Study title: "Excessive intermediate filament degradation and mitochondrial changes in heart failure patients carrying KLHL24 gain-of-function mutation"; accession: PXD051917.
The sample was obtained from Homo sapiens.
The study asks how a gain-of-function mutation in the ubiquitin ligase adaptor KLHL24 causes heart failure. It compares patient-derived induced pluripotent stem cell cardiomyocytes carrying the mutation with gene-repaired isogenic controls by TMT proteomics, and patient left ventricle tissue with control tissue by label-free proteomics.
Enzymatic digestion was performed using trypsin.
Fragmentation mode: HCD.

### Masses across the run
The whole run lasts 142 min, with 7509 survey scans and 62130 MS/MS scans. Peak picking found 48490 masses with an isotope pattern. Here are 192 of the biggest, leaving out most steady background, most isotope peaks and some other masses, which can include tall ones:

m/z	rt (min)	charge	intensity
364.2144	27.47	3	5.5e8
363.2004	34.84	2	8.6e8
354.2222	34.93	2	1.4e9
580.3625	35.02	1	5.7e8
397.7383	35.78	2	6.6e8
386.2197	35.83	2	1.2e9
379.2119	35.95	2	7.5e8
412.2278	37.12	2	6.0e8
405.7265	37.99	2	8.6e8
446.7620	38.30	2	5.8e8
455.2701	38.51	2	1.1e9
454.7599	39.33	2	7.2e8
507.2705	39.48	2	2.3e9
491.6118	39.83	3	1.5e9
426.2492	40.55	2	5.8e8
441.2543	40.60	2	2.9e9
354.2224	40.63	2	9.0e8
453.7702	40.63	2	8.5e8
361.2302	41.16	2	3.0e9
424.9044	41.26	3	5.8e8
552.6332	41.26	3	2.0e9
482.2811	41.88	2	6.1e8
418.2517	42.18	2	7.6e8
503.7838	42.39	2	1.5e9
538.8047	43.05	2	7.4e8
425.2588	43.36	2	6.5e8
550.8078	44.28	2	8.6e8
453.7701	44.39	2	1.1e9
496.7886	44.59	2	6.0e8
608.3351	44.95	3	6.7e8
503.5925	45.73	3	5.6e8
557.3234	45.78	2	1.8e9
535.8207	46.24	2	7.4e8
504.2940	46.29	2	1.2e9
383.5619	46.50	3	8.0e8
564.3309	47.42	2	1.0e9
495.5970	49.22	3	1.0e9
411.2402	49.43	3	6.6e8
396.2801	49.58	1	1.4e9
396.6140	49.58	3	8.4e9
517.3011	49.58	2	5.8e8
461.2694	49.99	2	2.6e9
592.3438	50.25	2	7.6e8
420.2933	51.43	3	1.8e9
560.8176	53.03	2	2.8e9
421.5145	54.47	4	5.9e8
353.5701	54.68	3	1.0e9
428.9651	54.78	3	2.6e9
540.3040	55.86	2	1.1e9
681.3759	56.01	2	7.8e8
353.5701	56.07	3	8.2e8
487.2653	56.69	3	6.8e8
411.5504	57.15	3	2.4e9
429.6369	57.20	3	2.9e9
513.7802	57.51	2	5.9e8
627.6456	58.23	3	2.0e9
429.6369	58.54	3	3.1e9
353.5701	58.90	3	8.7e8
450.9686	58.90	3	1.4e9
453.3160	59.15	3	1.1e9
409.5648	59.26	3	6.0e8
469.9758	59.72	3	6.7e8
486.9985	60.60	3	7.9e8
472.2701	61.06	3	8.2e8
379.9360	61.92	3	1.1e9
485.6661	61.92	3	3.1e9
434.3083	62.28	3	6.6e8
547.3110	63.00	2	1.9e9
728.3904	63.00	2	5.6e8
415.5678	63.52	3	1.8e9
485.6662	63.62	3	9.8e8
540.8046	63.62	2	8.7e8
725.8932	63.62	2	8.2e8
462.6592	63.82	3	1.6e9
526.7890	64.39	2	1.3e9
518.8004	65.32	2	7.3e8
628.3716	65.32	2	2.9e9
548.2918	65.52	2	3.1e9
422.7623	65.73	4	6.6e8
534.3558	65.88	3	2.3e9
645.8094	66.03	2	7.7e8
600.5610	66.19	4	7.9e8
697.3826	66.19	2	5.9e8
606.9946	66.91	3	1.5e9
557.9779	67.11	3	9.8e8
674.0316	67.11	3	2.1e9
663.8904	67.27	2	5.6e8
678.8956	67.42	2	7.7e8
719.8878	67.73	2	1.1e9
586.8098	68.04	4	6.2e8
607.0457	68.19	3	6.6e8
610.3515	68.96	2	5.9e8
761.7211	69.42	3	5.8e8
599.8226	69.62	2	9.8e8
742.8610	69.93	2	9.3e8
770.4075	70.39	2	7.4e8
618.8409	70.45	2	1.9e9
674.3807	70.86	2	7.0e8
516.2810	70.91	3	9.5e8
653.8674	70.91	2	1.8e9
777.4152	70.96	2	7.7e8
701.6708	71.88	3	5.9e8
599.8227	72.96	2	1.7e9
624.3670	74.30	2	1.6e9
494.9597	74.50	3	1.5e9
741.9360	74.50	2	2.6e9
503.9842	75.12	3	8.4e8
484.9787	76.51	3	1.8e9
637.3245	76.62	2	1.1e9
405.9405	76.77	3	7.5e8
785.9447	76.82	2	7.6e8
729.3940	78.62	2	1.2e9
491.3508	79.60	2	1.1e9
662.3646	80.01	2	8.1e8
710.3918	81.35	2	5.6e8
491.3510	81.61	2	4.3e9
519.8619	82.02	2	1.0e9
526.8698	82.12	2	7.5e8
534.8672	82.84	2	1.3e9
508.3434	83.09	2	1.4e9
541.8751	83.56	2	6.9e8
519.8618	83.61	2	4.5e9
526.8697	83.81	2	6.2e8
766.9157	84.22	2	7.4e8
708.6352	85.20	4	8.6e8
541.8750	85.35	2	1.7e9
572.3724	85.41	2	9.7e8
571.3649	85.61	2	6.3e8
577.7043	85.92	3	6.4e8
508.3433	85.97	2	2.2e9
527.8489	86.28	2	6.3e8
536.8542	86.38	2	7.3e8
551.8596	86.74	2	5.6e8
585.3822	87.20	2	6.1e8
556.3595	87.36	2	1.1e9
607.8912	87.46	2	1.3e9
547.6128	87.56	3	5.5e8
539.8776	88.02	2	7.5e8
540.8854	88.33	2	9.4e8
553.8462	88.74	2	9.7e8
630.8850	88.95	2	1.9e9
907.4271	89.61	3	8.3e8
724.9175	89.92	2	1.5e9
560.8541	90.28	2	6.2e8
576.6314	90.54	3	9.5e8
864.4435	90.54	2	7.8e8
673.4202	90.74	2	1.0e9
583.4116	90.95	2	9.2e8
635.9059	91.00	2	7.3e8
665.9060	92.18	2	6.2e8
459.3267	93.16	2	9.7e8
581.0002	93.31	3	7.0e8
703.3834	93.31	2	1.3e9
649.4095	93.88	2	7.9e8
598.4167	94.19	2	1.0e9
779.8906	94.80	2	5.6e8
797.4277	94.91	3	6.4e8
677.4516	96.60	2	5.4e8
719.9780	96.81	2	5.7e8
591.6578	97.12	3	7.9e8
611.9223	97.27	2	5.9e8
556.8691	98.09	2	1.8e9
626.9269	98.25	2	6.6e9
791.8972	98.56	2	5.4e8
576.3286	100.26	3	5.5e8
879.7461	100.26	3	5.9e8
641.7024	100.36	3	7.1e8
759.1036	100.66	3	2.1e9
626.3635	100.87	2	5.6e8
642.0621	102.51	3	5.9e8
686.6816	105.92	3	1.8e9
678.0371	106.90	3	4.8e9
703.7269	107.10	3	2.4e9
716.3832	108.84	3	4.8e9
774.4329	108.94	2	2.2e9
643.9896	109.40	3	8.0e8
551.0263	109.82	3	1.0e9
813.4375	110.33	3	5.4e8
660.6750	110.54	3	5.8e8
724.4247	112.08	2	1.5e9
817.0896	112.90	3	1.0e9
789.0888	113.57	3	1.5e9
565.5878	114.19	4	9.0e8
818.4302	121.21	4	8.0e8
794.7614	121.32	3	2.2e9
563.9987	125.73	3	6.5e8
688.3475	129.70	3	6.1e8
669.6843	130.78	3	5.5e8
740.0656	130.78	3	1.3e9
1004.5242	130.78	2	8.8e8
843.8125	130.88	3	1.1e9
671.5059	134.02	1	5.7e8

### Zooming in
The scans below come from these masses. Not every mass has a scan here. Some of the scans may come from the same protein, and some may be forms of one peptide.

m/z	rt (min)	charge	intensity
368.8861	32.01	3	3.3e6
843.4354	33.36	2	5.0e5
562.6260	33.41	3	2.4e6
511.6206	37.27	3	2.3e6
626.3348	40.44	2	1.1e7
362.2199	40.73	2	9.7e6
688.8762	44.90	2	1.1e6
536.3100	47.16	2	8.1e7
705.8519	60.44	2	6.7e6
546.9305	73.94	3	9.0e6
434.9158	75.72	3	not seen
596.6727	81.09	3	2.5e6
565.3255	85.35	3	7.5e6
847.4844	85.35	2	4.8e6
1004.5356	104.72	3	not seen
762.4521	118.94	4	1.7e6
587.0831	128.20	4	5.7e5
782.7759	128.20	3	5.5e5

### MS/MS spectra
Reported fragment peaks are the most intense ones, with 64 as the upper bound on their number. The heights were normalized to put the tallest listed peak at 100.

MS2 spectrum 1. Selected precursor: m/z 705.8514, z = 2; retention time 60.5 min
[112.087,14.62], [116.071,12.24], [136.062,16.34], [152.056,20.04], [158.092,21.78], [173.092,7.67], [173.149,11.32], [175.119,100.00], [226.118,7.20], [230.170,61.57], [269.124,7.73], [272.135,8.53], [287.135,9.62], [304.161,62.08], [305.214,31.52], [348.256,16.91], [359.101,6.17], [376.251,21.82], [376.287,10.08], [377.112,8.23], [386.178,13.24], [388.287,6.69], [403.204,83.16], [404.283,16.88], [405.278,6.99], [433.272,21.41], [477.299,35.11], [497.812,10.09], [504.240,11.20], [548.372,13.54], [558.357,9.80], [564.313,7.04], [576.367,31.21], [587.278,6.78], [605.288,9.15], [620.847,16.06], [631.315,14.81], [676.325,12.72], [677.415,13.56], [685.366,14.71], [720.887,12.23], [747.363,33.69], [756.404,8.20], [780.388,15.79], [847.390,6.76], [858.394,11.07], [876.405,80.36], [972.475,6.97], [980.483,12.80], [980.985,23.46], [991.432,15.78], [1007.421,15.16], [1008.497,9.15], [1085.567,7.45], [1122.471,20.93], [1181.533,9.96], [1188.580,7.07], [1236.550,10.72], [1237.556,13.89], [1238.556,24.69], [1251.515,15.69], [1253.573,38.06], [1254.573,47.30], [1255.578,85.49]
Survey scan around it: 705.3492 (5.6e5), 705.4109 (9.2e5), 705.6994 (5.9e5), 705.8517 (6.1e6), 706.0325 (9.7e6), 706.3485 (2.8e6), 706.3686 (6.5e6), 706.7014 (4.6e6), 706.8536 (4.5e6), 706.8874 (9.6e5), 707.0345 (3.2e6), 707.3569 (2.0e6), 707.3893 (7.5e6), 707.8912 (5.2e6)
Explained peaks: immonium R-NH3 = 112.087, y1-NH3 = 158.092, y1 = 175.119, y2-NH3 = 272.135, whole tag = 305.214, int(C[Carbamidomethyl]SE-H2O) = 359.101, a1 = 376.287, int(C[Carbamidomethyl]SE) = 377.112, y3-NH3 = 386.178, y3 = 403.204, b1 = 404.283, b2 = 564.313, y5 = 631.315, b4 = 780.388, y7 = 847.390, y8 = 1007.421, b6 = 1008.497
Sequence: [TMTpro]-VC[Carbamidomethyl]SELDNNR, secure, 99%
From: Epidermal growth factor receptor substrate 15 (EPS15, P42566)

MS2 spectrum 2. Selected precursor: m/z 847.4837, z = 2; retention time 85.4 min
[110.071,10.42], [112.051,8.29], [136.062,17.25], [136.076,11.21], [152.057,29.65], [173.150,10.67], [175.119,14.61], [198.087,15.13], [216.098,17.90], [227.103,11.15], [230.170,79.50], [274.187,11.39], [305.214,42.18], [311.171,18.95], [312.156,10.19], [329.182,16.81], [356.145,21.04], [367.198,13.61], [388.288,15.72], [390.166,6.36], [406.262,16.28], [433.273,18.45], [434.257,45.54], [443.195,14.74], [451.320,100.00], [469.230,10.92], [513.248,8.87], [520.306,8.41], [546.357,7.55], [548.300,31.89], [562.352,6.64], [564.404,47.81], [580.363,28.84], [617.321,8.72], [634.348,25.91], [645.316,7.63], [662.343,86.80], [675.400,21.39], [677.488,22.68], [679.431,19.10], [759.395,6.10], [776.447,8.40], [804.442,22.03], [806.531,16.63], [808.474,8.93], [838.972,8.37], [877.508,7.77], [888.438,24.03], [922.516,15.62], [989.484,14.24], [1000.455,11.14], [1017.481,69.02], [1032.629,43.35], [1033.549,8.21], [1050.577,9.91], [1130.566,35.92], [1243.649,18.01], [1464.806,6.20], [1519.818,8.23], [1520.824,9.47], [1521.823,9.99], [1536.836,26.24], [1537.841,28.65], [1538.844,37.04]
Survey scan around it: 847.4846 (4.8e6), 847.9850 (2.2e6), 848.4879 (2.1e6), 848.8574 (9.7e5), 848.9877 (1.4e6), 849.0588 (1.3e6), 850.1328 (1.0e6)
Explained peaks: int(PE) = 227.103, whole tag = 305.214, int(PEE) = 356.145, a1 = 406.262, b1 = 434.257, y1 = 451.320, int(PEEI) = 469.230, a2 = 520.306, b2 = 548.300, y2 = 564.404, a3 = 634.348, b3-NH3 = 645.316, b3 = 662.343, y3 = 677.488, b4 = 759.395, y4 = 806.531, precursor-NH3++ = 838.972, b5 = 888.438, a6 = 989.484, b6-NH3 = 1000.455, b6 = 1017.481, y6 = 1032.629, b7 = 1130.566, b8 = 1243.649
Sequence: [TMTpro]-ENNPEEILK[TMTpro], secure, 99%
From: Methyltransferase HEMK2 (HEMK2, Q9Y5N5)

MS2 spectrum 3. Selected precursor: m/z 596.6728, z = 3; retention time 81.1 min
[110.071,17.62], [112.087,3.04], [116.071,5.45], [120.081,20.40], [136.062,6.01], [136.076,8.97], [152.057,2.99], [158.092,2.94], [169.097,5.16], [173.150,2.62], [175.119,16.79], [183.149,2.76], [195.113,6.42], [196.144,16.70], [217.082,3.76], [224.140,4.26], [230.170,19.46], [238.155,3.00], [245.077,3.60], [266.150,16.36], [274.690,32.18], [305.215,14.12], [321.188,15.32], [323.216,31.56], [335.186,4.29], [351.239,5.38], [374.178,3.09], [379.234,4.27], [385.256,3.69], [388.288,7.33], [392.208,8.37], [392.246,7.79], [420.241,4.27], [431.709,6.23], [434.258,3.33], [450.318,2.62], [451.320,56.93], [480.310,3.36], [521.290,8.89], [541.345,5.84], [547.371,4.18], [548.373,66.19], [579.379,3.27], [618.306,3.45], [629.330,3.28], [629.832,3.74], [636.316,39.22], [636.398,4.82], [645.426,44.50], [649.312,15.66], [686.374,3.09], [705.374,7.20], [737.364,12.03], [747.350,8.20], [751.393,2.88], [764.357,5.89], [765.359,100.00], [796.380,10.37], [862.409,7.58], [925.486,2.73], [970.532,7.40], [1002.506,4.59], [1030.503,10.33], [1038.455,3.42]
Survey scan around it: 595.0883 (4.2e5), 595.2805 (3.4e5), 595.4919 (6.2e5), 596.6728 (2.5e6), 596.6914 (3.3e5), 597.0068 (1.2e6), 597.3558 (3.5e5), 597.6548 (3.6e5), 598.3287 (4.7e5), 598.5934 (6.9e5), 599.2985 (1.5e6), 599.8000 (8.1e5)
Explained peaks: int(PA) = 169.097, int(PP) = 195.113, int(ED-CO) = 217.082, int(ED) = 245.077, int(PPA) = 266.150, y2++ = 274.690, whole tag = 305.215, y3++ = 323.216, int(PPAL) = 379.234, b1 = 392.246, y1 = 451.320, b2 = 521.290, y2 = 548.373, b3-H2O = 618.306, b3 = 636.316, y3 = 645.426, a4 = 737.364, b4-H2O = 747.350, b4 = 765.359, b5 = 862.409, a7 = 1002.506, b7 = 1030.503
Sequence: [TMTpro]-SEDEPPALPPK[TMTpro], secure, 99%
From: Epidermal growth factor receptor substrate 15 (EPS15, P42566)

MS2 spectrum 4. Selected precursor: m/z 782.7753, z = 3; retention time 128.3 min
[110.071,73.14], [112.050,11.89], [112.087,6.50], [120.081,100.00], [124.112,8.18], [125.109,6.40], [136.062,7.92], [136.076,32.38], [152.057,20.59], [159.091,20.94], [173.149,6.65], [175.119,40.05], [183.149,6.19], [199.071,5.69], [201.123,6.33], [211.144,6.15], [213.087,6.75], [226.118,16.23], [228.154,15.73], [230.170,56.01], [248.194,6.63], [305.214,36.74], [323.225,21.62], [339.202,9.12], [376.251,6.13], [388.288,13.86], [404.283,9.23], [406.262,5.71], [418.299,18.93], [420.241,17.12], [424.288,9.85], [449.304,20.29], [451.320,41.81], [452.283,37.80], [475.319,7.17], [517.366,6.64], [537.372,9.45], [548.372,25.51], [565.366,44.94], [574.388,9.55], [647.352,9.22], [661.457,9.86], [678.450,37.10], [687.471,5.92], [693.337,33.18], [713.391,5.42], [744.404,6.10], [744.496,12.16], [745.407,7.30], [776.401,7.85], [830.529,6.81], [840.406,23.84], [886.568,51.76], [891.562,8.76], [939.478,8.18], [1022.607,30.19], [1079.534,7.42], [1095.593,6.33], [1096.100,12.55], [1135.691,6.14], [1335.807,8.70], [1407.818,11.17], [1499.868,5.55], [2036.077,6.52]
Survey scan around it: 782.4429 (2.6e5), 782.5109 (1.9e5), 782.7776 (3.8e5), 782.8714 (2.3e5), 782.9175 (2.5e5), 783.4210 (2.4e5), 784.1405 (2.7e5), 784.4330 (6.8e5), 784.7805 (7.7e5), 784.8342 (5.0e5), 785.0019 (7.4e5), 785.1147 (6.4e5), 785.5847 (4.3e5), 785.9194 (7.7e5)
Explained peaks: immonium R-NH3 = 112.087, immonium F = 120.081, y1 = 175.119, whole tag = 305.214, b1 = 420.241, b4 = 693.337, b5 = 840.406, b6 = 939.478, y6 = 1022.607, b8-H2O = 1079.534, y7 = 1135.691, y9 = 1335.807
Sequence: [TMTpro]-DASDFVASLLPFGNK[TMTpro]R selected as M+1, secure, 99%
From: Rho GTPase-activating protein 6 (ARHGAP6, O43182)

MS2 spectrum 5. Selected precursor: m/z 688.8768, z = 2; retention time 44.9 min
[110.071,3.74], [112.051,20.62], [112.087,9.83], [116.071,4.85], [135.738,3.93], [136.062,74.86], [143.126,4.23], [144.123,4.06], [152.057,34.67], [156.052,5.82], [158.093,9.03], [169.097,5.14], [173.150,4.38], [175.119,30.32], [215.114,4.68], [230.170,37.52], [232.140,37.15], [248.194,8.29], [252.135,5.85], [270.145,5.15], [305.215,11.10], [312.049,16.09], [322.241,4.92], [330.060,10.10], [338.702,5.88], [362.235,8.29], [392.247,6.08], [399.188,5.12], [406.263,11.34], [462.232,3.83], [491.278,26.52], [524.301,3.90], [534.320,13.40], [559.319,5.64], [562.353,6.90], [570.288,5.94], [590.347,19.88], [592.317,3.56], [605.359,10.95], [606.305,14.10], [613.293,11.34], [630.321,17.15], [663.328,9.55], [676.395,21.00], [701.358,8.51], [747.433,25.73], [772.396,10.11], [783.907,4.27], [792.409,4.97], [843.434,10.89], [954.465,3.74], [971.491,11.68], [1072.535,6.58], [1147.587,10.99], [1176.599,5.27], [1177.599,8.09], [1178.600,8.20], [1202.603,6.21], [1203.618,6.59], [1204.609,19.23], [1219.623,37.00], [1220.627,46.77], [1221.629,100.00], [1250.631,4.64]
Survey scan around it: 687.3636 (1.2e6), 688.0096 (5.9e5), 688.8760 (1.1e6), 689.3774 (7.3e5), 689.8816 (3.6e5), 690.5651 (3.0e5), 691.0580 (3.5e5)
Explained peaks: immonium R-NH3 = 112.087, y1-NH3 = 158.093, y1 = 175.119, y2-NH3 = 215.114, y2 = 232.140, int(PAT-H2O) = 252.135, int(PAT) = 270.145, whole tag = 305.215, int(PATE) = 399.188, b1 = 406.263, y4 = 462.232, b2 = 534.320, b3 = 605.359, y6-NH3 = 613.293, y6 = 630.321, b4 = 676.395, y7 = 701.358, b5 = 747.433, y8 = 772.396, y9 = 843.434, y10-NH3 = 954.465, y10 = 971.491
Sequence: [TMTpro]-TQAAAPATEGR, secure, 99%
From: Rho GTPase-activating protein 6 (ARHGAP6, O43182)

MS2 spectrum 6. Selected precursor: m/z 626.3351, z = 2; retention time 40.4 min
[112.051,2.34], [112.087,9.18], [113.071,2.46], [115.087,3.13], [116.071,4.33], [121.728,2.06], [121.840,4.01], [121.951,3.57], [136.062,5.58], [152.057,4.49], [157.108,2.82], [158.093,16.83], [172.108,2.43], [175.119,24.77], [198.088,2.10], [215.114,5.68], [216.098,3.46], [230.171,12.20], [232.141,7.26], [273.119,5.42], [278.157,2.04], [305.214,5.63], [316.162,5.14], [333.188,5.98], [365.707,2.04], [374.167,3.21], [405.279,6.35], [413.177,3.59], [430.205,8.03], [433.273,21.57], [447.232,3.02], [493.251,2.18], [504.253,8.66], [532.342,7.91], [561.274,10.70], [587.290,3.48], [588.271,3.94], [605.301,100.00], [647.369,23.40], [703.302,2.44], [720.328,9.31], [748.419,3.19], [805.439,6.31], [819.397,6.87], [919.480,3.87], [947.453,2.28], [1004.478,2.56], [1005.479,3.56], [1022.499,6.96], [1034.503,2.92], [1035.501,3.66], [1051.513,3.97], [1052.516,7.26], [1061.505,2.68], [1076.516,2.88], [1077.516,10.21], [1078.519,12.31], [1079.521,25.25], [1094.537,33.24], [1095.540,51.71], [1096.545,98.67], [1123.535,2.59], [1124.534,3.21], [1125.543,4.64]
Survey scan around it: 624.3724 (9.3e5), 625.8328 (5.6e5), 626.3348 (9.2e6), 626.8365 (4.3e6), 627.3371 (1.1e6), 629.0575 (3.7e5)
Explained peaks: immonium R-NH3 = 112.087, y1-H2O = 157.108, y1-NH3 = 158.093, y1 = 175.119, int(NT-H2O) = 198.088, y2-NH3 = 215.114, int(NT) = 216.098, y2 = 232.141, int(TGN) = 273.119, whole tag = 305.214, y3-NH3 = 316.162, y3 = 333.188, int(TGNT) = 374.167, a1 = 405.279, y4-NH3 = 430.205, b1 = 433.273, y4 = 447.232, y5 = 504.253, b2 = 532.342, y6-H2O = 587.290, y6-NH3 = 588.271, y6 = 605.301, b3 = 647.369, y7-NH3 = 703.302, y7 = 720.328, b4 = 748.419, b5 = 805.439, y8 = 819.397, b6 = 919.480
Sequence: [TMTpro]-QVDTGNTGR, secure, 99%
From: Epidermal growth factor receptor substrate 15 (EPS15, P42566)

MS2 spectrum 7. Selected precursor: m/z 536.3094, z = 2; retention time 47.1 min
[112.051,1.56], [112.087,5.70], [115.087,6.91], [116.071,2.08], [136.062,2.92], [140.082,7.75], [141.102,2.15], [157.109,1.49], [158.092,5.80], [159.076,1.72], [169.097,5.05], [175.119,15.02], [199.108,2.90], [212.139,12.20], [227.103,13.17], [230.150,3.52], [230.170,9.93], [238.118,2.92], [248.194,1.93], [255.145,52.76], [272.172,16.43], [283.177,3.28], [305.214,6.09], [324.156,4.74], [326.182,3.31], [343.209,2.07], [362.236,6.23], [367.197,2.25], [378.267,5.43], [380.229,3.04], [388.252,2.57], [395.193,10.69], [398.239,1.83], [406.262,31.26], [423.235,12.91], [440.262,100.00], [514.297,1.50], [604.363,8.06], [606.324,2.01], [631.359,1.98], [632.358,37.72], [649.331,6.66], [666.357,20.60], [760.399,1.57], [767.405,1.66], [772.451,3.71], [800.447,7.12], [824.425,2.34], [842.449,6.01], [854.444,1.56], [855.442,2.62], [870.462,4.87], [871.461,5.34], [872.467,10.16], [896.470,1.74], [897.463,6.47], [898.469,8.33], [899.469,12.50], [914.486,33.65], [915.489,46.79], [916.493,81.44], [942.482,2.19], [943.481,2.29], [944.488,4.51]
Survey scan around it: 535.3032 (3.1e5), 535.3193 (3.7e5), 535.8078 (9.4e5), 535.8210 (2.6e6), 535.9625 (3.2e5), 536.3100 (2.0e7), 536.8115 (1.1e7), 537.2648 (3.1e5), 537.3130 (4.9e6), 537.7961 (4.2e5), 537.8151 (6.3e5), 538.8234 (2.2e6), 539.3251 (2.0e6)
Explained peaks: immonium R-NH3 = 112.087, int(PA-CO) = 141.102, y1-H2O = 157.109, y1-NH3 = 158.092, int(PA) = 169.097, y1 = 175.119, int(PE-CO) = 199.108, int(PE) = 227.103, y2-NH3 = 255.145, y2 = 272.172, whole tag = 305.214, int(PEP) = 324.156, y3-NH3 = 326.182, y3 = 343.209, a1 = 378.267, int(PEPA) = 395.193, b1 = 406.262, y4-NH3 = 423.235, y4 = 440.262, a3 = 604.363, b3 = 632.358, y6-NH3 = 649.331, y6 = 666.357, a5 = 772.451, b5 = 800.447
Sequence: [TMTpro]-TPEPAPR, secure, 99%
From: Rho GTPase-activating protein 6 (ARHGAP6, O43182) (or a close relative)

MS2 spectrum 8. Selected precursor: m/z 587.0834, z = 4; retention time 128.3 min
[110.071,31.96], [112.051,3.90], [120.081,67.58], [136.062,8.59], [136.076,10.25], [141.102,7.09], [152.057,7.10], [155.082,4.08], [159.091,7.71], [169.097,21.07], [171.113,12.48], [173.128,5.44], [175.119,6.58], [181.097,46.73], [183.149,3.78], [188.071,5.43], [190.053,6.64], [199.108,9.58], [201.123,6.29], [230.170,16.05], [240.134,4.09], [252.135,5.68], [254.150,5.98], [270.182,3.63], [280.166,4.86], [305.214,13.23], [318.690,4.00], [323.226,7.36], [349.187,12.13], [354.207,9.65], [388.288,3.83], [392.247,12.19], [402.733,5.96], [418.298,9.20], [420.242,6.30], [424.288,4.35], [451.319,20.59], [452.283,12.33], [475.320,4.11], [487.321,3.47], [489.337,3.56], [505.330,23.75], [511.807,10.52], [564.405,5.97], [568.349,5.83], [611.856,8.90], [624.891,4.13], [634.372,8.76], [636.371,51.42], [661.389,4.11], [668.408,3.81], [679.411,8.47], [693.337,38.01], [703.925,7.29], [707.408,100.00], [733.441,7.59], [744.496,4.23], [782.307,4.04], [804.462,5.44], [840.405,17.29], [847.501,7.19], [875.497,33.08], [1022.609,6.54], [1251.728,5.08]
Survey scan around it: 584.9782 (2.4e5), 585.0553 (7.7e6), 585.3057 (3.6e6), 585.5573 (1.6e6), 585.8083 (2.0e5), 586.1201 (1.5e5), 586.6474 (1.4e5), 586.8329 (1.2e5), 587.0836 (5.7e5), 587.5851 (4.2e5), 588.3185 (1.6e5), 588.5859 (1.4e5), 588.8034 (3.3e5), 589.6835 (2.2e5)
Explained peaks: immonium F = 120.081, y1 = 175.119, whole tag = 305.214, a1 = 392.247, b1 = 420.242, y6++ = 511.807, y7++ = 568.349, y8++ = 624.891, y9++ = 668.408, b4 = 693.337, y10++ = 703.925, b5 = 840.405, y13-H2O++ = 875.497, y6 = 1022.609
Sequence: [TMTpro]-DASDFVASLLPFGNK[TMTpro]R, secure, 99%
From: Rho GTPase-activating protein 6 (ARHGAP6, O43182)

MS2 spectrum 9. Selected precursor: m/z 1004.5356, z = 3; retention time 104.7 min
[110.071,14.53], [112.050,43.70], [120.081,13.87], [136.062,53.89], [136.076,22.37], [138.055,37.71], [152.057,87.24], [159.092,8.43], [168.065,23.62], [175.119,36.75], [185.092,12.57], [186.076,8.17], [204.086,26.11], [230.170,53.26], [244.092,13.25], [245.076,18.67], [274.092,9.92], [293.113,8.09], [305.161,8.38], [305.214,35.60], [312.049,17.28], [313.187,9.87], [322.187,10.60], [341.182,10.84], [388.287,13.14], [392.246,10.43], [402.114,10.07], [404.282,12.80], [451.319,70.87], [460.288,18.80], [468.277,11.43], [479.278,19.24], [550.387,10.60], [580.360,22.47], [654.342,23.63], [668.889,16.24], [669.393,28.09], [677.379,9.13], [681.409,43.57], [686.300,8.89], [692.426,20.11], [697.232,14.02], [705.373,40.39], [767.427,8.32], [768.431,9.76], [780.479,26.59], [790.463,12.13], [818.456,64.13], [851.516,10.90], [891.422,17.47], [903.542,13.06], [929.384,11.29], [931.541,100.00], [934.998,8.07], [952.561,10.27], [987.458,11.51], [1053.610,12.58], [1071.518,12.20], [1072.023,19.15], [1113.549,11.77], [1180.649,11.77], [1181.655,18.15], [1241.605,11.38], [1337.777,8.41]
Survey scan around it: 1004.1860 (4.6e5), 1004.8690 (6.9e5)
Explained peaks: whole tag = 305.214, int(PSGV) = 341.182, b1 = 392.246, y1 = 451.319, b2 = 479.278, y2 = 580.360, a4 = 677.379, y3 = 681.409, b4 = 705.373, y4 = 780.479, a5 = 790.463, b5 = 818.456, y5 = 851.516, a6 = 903.542, b6 = 931.541, y6 = 952.561, y7 = 1053.610
Sequence: [TMTpro]-SSPELLPSGVTDENEVTTAVTEK[TMTpro], secure, 99%
From: Epidermal growth factor receptor substrate 15 (EPS15, P42566)

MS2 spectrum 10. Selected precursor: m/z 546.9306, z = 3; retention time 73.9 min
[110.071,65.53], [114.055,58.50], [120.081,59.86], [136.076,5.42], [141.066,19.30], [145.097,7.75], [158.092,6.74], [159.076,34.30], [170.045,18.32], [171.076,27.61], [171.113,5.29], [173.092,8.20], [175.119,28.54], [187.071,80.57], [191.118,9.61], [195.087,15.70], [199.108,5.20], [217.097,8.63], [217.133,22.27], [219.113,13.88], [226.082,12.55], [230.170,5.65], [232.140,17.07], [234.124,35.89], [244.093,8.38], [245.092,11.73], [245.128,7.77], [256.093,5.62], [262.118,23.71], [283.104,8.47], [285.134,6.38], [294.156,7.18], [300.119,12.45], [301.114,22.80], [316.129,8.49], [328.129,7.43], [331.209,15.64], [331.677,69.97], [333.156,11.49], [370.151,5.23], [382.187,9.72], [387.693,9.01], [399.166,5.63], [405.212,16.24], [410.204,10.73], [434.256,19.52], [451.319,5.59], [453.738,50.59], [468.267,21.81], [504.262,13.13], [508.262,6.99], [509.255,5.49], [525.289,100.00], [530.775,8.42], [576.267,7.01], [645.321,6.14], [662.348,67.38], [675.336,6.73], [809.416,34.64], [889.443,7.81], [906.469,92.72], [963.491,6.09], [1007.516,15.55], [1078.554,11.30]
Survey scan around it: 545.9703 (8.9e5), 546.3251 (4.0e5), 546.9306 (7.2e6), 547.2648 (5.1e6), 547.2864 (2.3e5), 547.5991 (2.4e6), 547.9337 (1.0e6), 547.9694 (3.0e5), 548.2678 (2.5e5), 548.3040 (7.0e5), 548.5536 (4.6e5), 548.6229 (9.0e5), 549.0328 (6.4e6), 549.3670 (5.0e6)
Explained peaks: immonium H = 110.071, b1 = 114.055, immonium F = 120.081, int(AT-CO) = 145.097, y1-NH3 = 158.092, int(GE-CO) = 159.076, b2 = 171.076, int(TP-CO) = 171.113, int(AT) = 173.092, y1 = 175.119, int(GE) = 187.071, int(FA-CO) = 191.118, int(HG) = 195.087, int(TP) = 199.108, int(PF-CO) = 217.133, int(FA) = 219.113, int(EN-H2O) = 226.082, y2 = 232.140, int(NF-CO) = 234.124, int(EN) = 244.093, int(PF) = 245.128, int(NF) = 262.118, int(GEN-H2O) = 283.104, int(FH) = 285.134, int(GHV) = 294.156, b3 = 300.119, int(GEN) = 301.114, y3 = 331.209, y6++ = 331.677, int(NFA) = 333.156, int(PFH) = 382.187, y7++ = 405.212, y8++ = 453.738, y4 = 468.267, y9++ = 504.262, y5-NH3 = 508.262, y5 = 525.289, y10-H2O++ = 530.775, int(PFHGH) = 576.267, y6-NH3 = 645.321, y6 = 662.348, int(PFHGHV) = 675.336, y7 = 809.416, y8-NH3 = 889.443, y8 = 906.469, y9 = 1007.516, y10 = 1078.554
Sequence: [Acetyl]-AGENFATPFHGHVGR, secure, 99%
From: Methyltransferase HEMK2 (HEMK2, Q9Y5N5)

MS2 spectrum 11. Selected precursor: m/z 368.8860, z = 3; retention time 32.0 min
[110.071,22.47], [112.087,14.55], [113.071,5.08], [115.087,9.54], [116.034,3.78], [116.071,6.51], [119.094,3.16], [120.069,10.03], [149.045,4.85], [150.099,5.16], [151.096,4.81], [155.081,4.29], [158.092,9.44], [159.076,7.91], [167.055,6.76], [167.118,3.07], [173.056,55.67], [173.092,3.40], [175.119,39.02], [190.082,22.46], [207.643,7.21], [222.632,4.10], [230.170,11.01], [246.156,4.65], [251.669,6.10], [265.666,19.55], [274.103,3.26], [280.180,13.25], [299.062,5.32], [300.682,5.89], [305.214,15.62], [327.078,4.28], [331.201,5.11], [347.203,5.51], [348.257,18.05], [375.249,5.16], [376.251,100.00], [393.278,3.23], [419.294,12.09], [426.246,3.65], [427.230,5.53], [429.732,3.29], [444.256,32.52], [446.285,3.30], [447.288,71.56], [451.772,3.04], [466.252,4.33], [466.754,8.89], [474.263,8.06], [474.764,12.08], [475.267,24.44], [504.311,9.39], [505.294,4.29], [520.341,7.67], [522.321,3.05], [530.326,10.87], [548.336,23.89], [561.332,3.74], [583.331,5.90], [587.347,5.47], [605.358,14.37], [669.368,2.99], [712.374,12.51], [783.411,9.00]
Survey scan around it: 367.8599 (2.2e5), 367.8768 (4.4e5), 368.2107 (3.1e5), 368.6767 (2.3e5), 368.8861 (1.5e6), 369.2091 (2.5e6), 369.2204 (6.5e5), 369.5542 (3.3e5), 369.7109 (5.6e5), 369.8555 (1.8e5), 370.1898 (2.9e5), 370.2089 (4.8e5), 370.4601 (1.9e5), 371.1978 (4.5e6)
Explained peaks: immonium R-NH3 = 112.087, y1-NH3 = 158.092, y1 = 175.119, y4++ = 222.632, y2 = 246.156, y5++ = 300.682, whole tag = 305.214, b3++ = 331.201, y3 = 347.203, a1 = 348.257, b1 = 376.251, y4-H2O = 426.246, y4-NH3 = 427.230, y4 = 444.256, b2 = 505.294, y5-NH3 = 583.331, y6-NH3 = 712.374
Sequence: [TMTpro]-AERPTAR, secure, 99%
From: Rho GTPase-activating protein 6 (ARHGAP6, O43182)

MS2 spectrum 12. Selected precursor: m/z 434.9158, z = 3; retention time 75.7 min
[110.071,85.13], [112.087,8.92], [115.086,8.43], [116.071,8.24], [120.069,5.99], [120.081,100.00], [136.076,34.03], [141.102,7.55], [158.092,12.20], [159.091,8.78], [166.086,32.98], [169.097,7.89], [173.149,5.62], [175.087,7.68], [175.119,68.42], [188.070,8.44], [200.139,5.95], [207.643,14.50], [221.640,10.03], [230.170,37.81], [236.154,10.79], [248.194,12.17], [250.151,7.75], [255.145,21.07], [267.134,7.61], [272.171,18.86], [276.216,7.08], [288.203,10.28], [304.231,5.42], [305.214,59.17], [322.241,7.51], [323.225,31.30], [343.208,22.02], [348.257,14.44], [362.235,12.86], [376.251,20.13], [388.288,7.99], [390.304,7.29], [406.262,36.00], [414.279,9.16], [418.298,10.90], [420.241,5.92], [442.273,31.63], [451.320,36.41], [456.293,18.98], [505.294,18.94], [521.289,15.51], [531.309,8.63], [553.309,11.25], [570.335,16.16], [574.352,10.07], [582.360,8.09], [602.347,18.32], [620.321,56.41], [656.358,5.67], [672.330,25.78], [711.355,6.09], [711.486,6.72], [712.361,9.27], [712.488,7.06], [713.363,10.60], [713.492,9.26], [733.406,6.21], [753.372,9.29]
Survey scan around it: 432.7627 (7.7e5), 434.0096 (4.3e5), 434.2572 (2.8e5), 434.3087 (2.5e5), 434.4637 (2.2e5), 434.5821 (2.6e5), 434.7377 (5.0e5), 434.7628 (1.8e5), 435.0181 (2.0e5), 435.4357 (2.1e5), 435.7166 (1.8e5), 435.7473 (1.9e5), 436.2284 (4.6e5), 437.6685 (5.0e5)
Explained peaks: immonium R-NH3 = 112.087, y1-NH3 = 158.092, y1 = 175.119, y2-NH3 = 255.145, y2 = 272.171, whole tag = 305.214, y3 = 343.208, a1 = 348.257, b1 = 376.251, y4 = 456.293, b2 = 505.294, y5-NH3 = 553.309, y5 = 570.335, b3 = 620.321, b4 = 733.406
Sequence: [TMTpro]-AEDLNIAPR, secure, 99%
From: 2-aminoethanethiol dioxygenase (ADO, Q96SZ5)

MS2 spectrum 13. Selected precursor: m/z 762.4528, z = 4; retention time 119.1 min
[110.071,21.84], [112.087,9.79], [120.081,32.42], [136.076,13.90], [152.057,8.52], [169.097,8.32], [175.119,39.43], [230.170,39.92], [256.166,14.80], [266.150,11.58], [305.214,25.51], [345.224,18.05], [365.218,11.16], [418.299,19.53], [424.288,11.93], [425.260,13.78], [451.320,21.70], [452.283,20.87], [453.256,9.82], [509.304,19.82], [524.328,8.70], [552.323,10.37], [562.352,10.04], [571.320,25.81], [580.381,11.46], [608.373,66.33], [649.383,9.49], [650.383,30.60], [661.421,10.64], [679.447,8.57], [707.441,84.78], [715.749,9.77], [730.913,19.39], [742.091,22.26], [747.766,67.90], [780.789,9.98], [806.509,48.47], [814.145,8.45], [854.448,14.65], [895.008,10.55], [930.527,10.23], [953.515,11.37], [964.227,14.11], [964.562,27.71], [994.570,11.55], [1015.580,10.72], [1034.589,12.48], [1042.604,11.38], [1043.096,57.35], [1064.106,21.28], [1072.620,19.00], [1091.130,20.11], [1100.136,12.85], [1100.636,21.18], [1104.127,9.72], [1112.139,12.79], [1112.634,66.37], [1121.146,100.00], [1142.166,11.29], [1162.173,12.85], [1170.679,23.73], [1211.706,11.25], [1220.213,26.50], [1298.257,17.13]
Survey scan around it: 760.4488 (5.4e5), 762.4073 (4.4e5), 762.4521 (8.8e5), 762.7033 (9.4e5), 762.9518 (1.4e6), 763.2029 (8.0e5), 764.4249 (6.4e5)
Explained peaks: immonium R-NH3 = 112.087, immonium F = 120.081, int(PA) = 169.097, y1 = 175.119, int(GVV) = 256.166, int(PPA) = 266.150, whole tag = 305.214, y3 = 345.224, int(VPPA) = 365.218, a1 = 424.288, b1 = 452.283, b2 = 509.304, y5 = 571.320, a3 = 580.381, b3 = 608.373, a4 = 679.447, b4 = 707.441, y22+++ = 747.766, y23+++ = 780.789, b5 = 806.509, y8-NH3 = 854.448, y17-NH3++ = 895.008, y18-NH3++ = 930.527, y9-NH3 = 953.515, y20-NH3++ = 1015.580, y21-NH3++ = 1064.106, y21++ = 1072.620, y22-H2O++ = 1112.139, y22-NH3++ = 1112.634, y22++ = 1121.146, y23-NH3++ = 1162.173, y23++ = 1170.679, y24-NH3++ = 1211.706, y24++ = 1220.213, y26++ = 1298.257
Sequence: [TMTpro]-FGVVVPPAVAGARPELLVVGSRPELGR, probable, 90%
From: Laforin (EPM2A, O95278)

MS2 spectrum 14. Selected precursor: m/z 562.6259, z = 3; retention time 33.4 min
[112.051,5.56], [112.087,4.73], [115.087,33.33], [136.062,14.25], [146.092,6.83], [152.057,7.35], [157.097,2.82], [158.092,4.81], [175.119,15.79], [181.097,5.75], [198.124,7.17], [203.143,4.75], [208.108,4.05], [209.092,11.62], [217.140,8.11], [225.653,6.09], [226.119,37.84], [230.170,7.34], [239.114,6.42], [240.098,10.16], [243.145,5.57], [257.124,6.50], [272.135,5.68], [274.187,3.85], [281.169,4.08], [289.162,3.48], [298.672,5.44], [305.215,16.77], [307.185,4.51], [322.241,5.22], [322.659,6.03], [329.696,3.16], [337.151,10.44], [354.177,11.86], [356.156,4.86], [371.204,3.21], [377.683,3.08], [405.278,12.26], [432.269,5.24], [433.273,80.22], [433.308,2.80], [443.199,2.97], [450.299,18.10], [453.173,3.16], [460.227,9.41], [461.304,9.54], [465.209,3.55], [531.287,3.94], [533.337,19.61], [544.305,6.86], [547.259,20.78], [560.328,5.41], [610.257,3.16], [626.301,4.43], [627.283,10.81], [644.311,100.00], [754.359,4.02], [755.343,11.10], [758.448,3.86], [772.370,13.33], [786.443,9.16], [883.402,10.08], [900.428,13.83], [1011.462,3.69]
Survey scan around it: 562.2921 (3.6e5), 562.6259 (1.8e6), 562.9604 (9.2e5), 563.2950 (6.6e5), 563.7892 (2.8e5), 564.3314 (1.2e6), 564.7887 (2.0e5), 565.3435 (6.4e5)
Explained peaks: immonium R-NH3 = 112.087, y1-NH3 = 158.092, y1 = 175.119, int(QP-CO) = 198.124, int(QP) = 226.119, int(QQ) = 257.124, y2-NH3 = 272.135, y2 = 289.162, whole tag = 305.215, y6++ = 322.659, int(QPQ) = 354.177, int(PSGN) = 356.156, y7-H2O++ = 377.683, a1 = 405.278, b1 = 433.273, y4-NH3 = 443.199, y4 = 460.227, a2 = 533.337, b2-NH3 = 544.305, y5 = 547.259, y6-H2O = 626.301, y6-NH3 = 627.283, y6 = 644.311, y7-H2O = 754.359, y7-NH3 = 755.343, a4 = 758.448, y7 = 772.370, b4 = 786.443, y8-NH3 = 883.402, y8 = 900.428, y9-NH3 = 1011.462
Sequence: [TMTpro]-QQPQQQPSGNNR, secure, 99%
From: Nucleoporin NUP42 (NUP42, O15504)

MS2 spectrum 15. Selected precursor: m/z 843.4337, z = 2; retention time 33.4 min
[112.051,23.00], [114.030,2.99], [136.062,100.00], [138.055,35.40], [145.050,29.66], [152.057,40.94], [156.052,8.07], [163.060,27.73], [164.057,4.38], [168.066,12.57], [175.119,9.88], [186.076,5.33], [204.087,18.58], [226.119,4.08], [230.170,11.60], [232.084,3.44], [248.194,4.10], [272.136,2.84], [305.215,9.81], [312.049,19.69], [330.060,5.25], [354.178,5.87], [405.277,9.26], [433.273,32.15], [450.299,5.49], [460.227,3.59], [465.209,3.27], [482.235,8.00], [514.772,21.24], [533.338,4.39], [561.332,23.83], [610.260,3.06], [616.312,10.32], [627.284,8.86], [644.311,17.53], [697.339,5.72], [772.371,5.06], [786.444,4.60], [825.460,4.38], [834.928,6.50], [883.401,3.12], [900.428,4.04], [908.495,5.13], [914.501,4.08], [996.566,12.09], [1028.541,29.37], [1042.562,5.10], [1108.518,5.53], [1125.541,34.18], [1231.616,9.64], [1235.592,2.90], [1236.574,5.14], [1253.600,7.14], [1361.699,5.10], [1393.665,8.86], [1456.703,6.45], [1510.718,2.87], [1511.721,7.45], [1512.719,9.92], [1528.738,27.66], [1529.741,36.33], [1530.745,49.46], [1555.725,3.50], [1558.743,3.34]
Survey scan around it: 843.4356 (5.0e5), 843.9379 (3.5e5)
Same neutral mass as scan 14, at another charge and at about the same time. Recurring here: scan 14's b1, b4, y1, y4, y6, y7 and y8.
Explained peaks: y1 = 175.119, y2-NH3 = 272.136, whole tag = 305.215, int(QPQ) = 354.178, a1 = 405.277, b1 = 433.273, y4 = 460.227, int(QPQQ) = 482.235, a2 = 533.338, b2 = 561.332, y6-NH3 = 627.284, y6 = 644.311, y7 = 772.371, b4 = 786.444, precursor-NH3++ = 834.928, y8-NH3 = 883.401, y8 = 900.428, b5 = 914.501, b6 = 1042.562, y10-NH3 = 1108.518, y10 = 1125.541, y11-H2O = 1235.592, y11-NH3 = 1236.574, y11 = 1253.600
Sequence: [TMTpro]-QQPQQQPSGNNR, secure, 99%
From: Nucleoporin NUP42 (NUP42, O15504)

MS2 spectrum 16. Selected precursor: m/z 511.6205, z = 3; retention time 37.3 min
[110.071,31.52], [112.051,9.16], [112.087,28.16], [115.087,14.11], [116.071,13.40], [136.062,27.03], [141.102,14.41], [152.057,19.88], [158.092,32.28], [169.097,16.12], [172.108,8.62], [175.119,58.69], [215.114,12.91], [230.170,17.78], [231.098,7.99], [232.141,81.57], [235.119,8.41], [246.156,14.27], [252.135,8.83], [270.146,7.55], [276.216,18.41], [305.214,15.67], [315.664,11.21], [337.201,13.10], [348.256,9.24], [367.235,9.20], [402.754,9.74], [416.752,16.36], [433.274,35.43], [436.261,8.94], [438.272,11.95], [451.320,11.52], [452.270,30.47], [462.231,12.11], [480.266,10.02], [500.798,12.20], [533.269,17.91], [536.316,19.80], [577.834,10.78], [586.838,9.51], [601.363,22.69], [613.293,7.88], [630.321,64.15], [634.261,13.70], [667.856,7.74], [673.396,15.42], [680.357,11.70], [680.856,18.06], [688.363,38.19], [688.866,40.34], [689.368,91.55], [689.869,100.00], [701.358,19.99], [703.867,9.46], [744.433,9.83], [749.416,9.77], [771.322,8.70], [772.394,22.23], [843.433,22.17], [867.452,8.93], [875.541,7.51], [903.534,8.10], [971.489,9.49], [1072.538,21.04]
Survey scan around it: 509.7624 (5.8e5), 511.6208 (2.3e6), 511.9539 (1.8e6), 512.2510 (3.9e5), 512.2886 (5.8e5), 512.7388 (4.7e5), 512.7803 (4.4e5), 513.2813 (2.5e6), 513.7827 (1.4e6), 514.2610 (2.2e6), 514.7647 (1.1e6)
Against scan 5, this peptide measures about 156.10 Da heavier. Shared peaks include scan 5's y1, y2, y4, y6, y7, y8, y9 and y10. Shifted by that mass: that scan's b5 to 903.534 (b6 here).
Explained peaks: immonium R-NH3 = 112.087, int(AP-CO) = 141.102, y1-NH3 = 158.092, int(AP) = 169.097, y1 = 175.119, y2-NH3 = 215.114, int(TE) = 231.098, y2 = 232.141, int(PAT-H2O) = 252.135, int(PAT) = 270.146, whole tag = 305.214, y6++ = 315.664, b3-NH3++ = 337.201, b5++ = 416.752, b6++ = 452.270, y4 = 462.231, b7++ = 500.798, y5 = 533.269, b8++ = 536.316, b9-H2O++ = 577.834, b9++ = 586.838, y6-NH3 = 613.293, y6 = 630.321, b3-NH3 = 673.396, y7 = 701.358, b4-NH3 = 744.433, y8 = 772.394, y9 = 843.433, a6 = 875.541, b6 = 903.534, y10 = 971.489, y11 = 1072.538
Sequence: [TMTpro]-RTQAAAPATEGR, secure, 99%
From: Rho GTPase-activating protein 6 (ARHGAP6, O43182)

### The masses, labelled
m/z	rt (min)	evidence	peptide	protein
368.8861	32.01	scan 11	[TMTpro]-AERPTAR	ARHGAP6
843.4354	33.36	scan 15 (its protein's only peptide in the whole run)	[TMTpro]-QQPQQQPSGNNR	NUP42 (rests on one peptide)
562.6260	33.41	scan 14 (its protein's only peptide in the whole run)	[TMTpro]-QQPQQQPSGNNR	NUP42 (rests on one peptide)
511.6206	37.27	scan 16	[TMTpro]-RTQAAAPATEGR	ARHGAP6
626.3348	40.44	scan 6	[TMTpro]-QVDTGNTGR	EPS15
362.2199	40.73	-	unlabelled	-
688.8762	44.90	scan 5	[TMTpro]-TQAAAPATEGR	ARHGAP6
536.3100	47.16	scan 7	[TMTpro]-TPEPAPR	ARHGAP6 (or a close relative)
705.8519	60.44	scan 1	[TMTpro]-VC[Carbamidomethyl]SELDNNR	EPS15
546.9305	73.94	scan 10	[Acetyl]-AGENFATPFHGHVGR	HEMK2
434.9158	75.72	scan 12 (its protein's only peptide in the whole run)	[TMTpro]-AEDLNIAPR	ADO (rests on one peptide)
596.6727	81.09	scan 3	[TMTpro]-SEDEPPALPPK[TMTpro]	EPS15
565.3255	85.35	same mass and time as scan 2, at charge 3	[TMTpro]-ENNPEEILK[TMTpro]	HEMK2
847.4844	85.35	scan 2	[TMTpro]-ENNPEEILK[TMTpro]	HEMK2
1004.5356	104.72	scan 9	[TMTpro]-SSPELLPSGVTDENEVTTAVTEK[TMTpro]	EPS15
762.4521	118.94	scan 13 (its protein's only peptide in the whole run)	[TMTpro]-FGVVVPPAVAGARPELLVVGSRPELGR	EPM2A (rests on one peptide)
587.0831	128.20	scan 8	[TMTpro]-DASDFVASLLPFGNK[TMTpro]R	ARHGAP6
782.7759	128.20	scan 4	[TMTpro]-DASDFVASLLPFGNK[TMTpro]R selected as M+1	ARHGAP6

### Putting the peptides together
- Scans 1, 3, 6 and 9: 4 peptides of Epidermal growth factor receptor substrate 15 (EPS15, P42566). These scans cover residues 25-33, 562-593 and 764-774 of its 896 residues.
- Scans 2 and 10: 2 peptides of Methyltransferase HEMK2 (HEMK2, Q9Y5N5). These scans cover residues 2-16 and 176-184 of its 214 residues.
- Scans 4, 5, 7, 8, 11 and 16: 5 peptides of Rho GTPase-activating protein 6 (ARHGAP6, O43182). These scans cover residues 307-322, 349-355, 799-810 and 830-836 of its 974 residues. 1 of the peptides could also come from a close relative.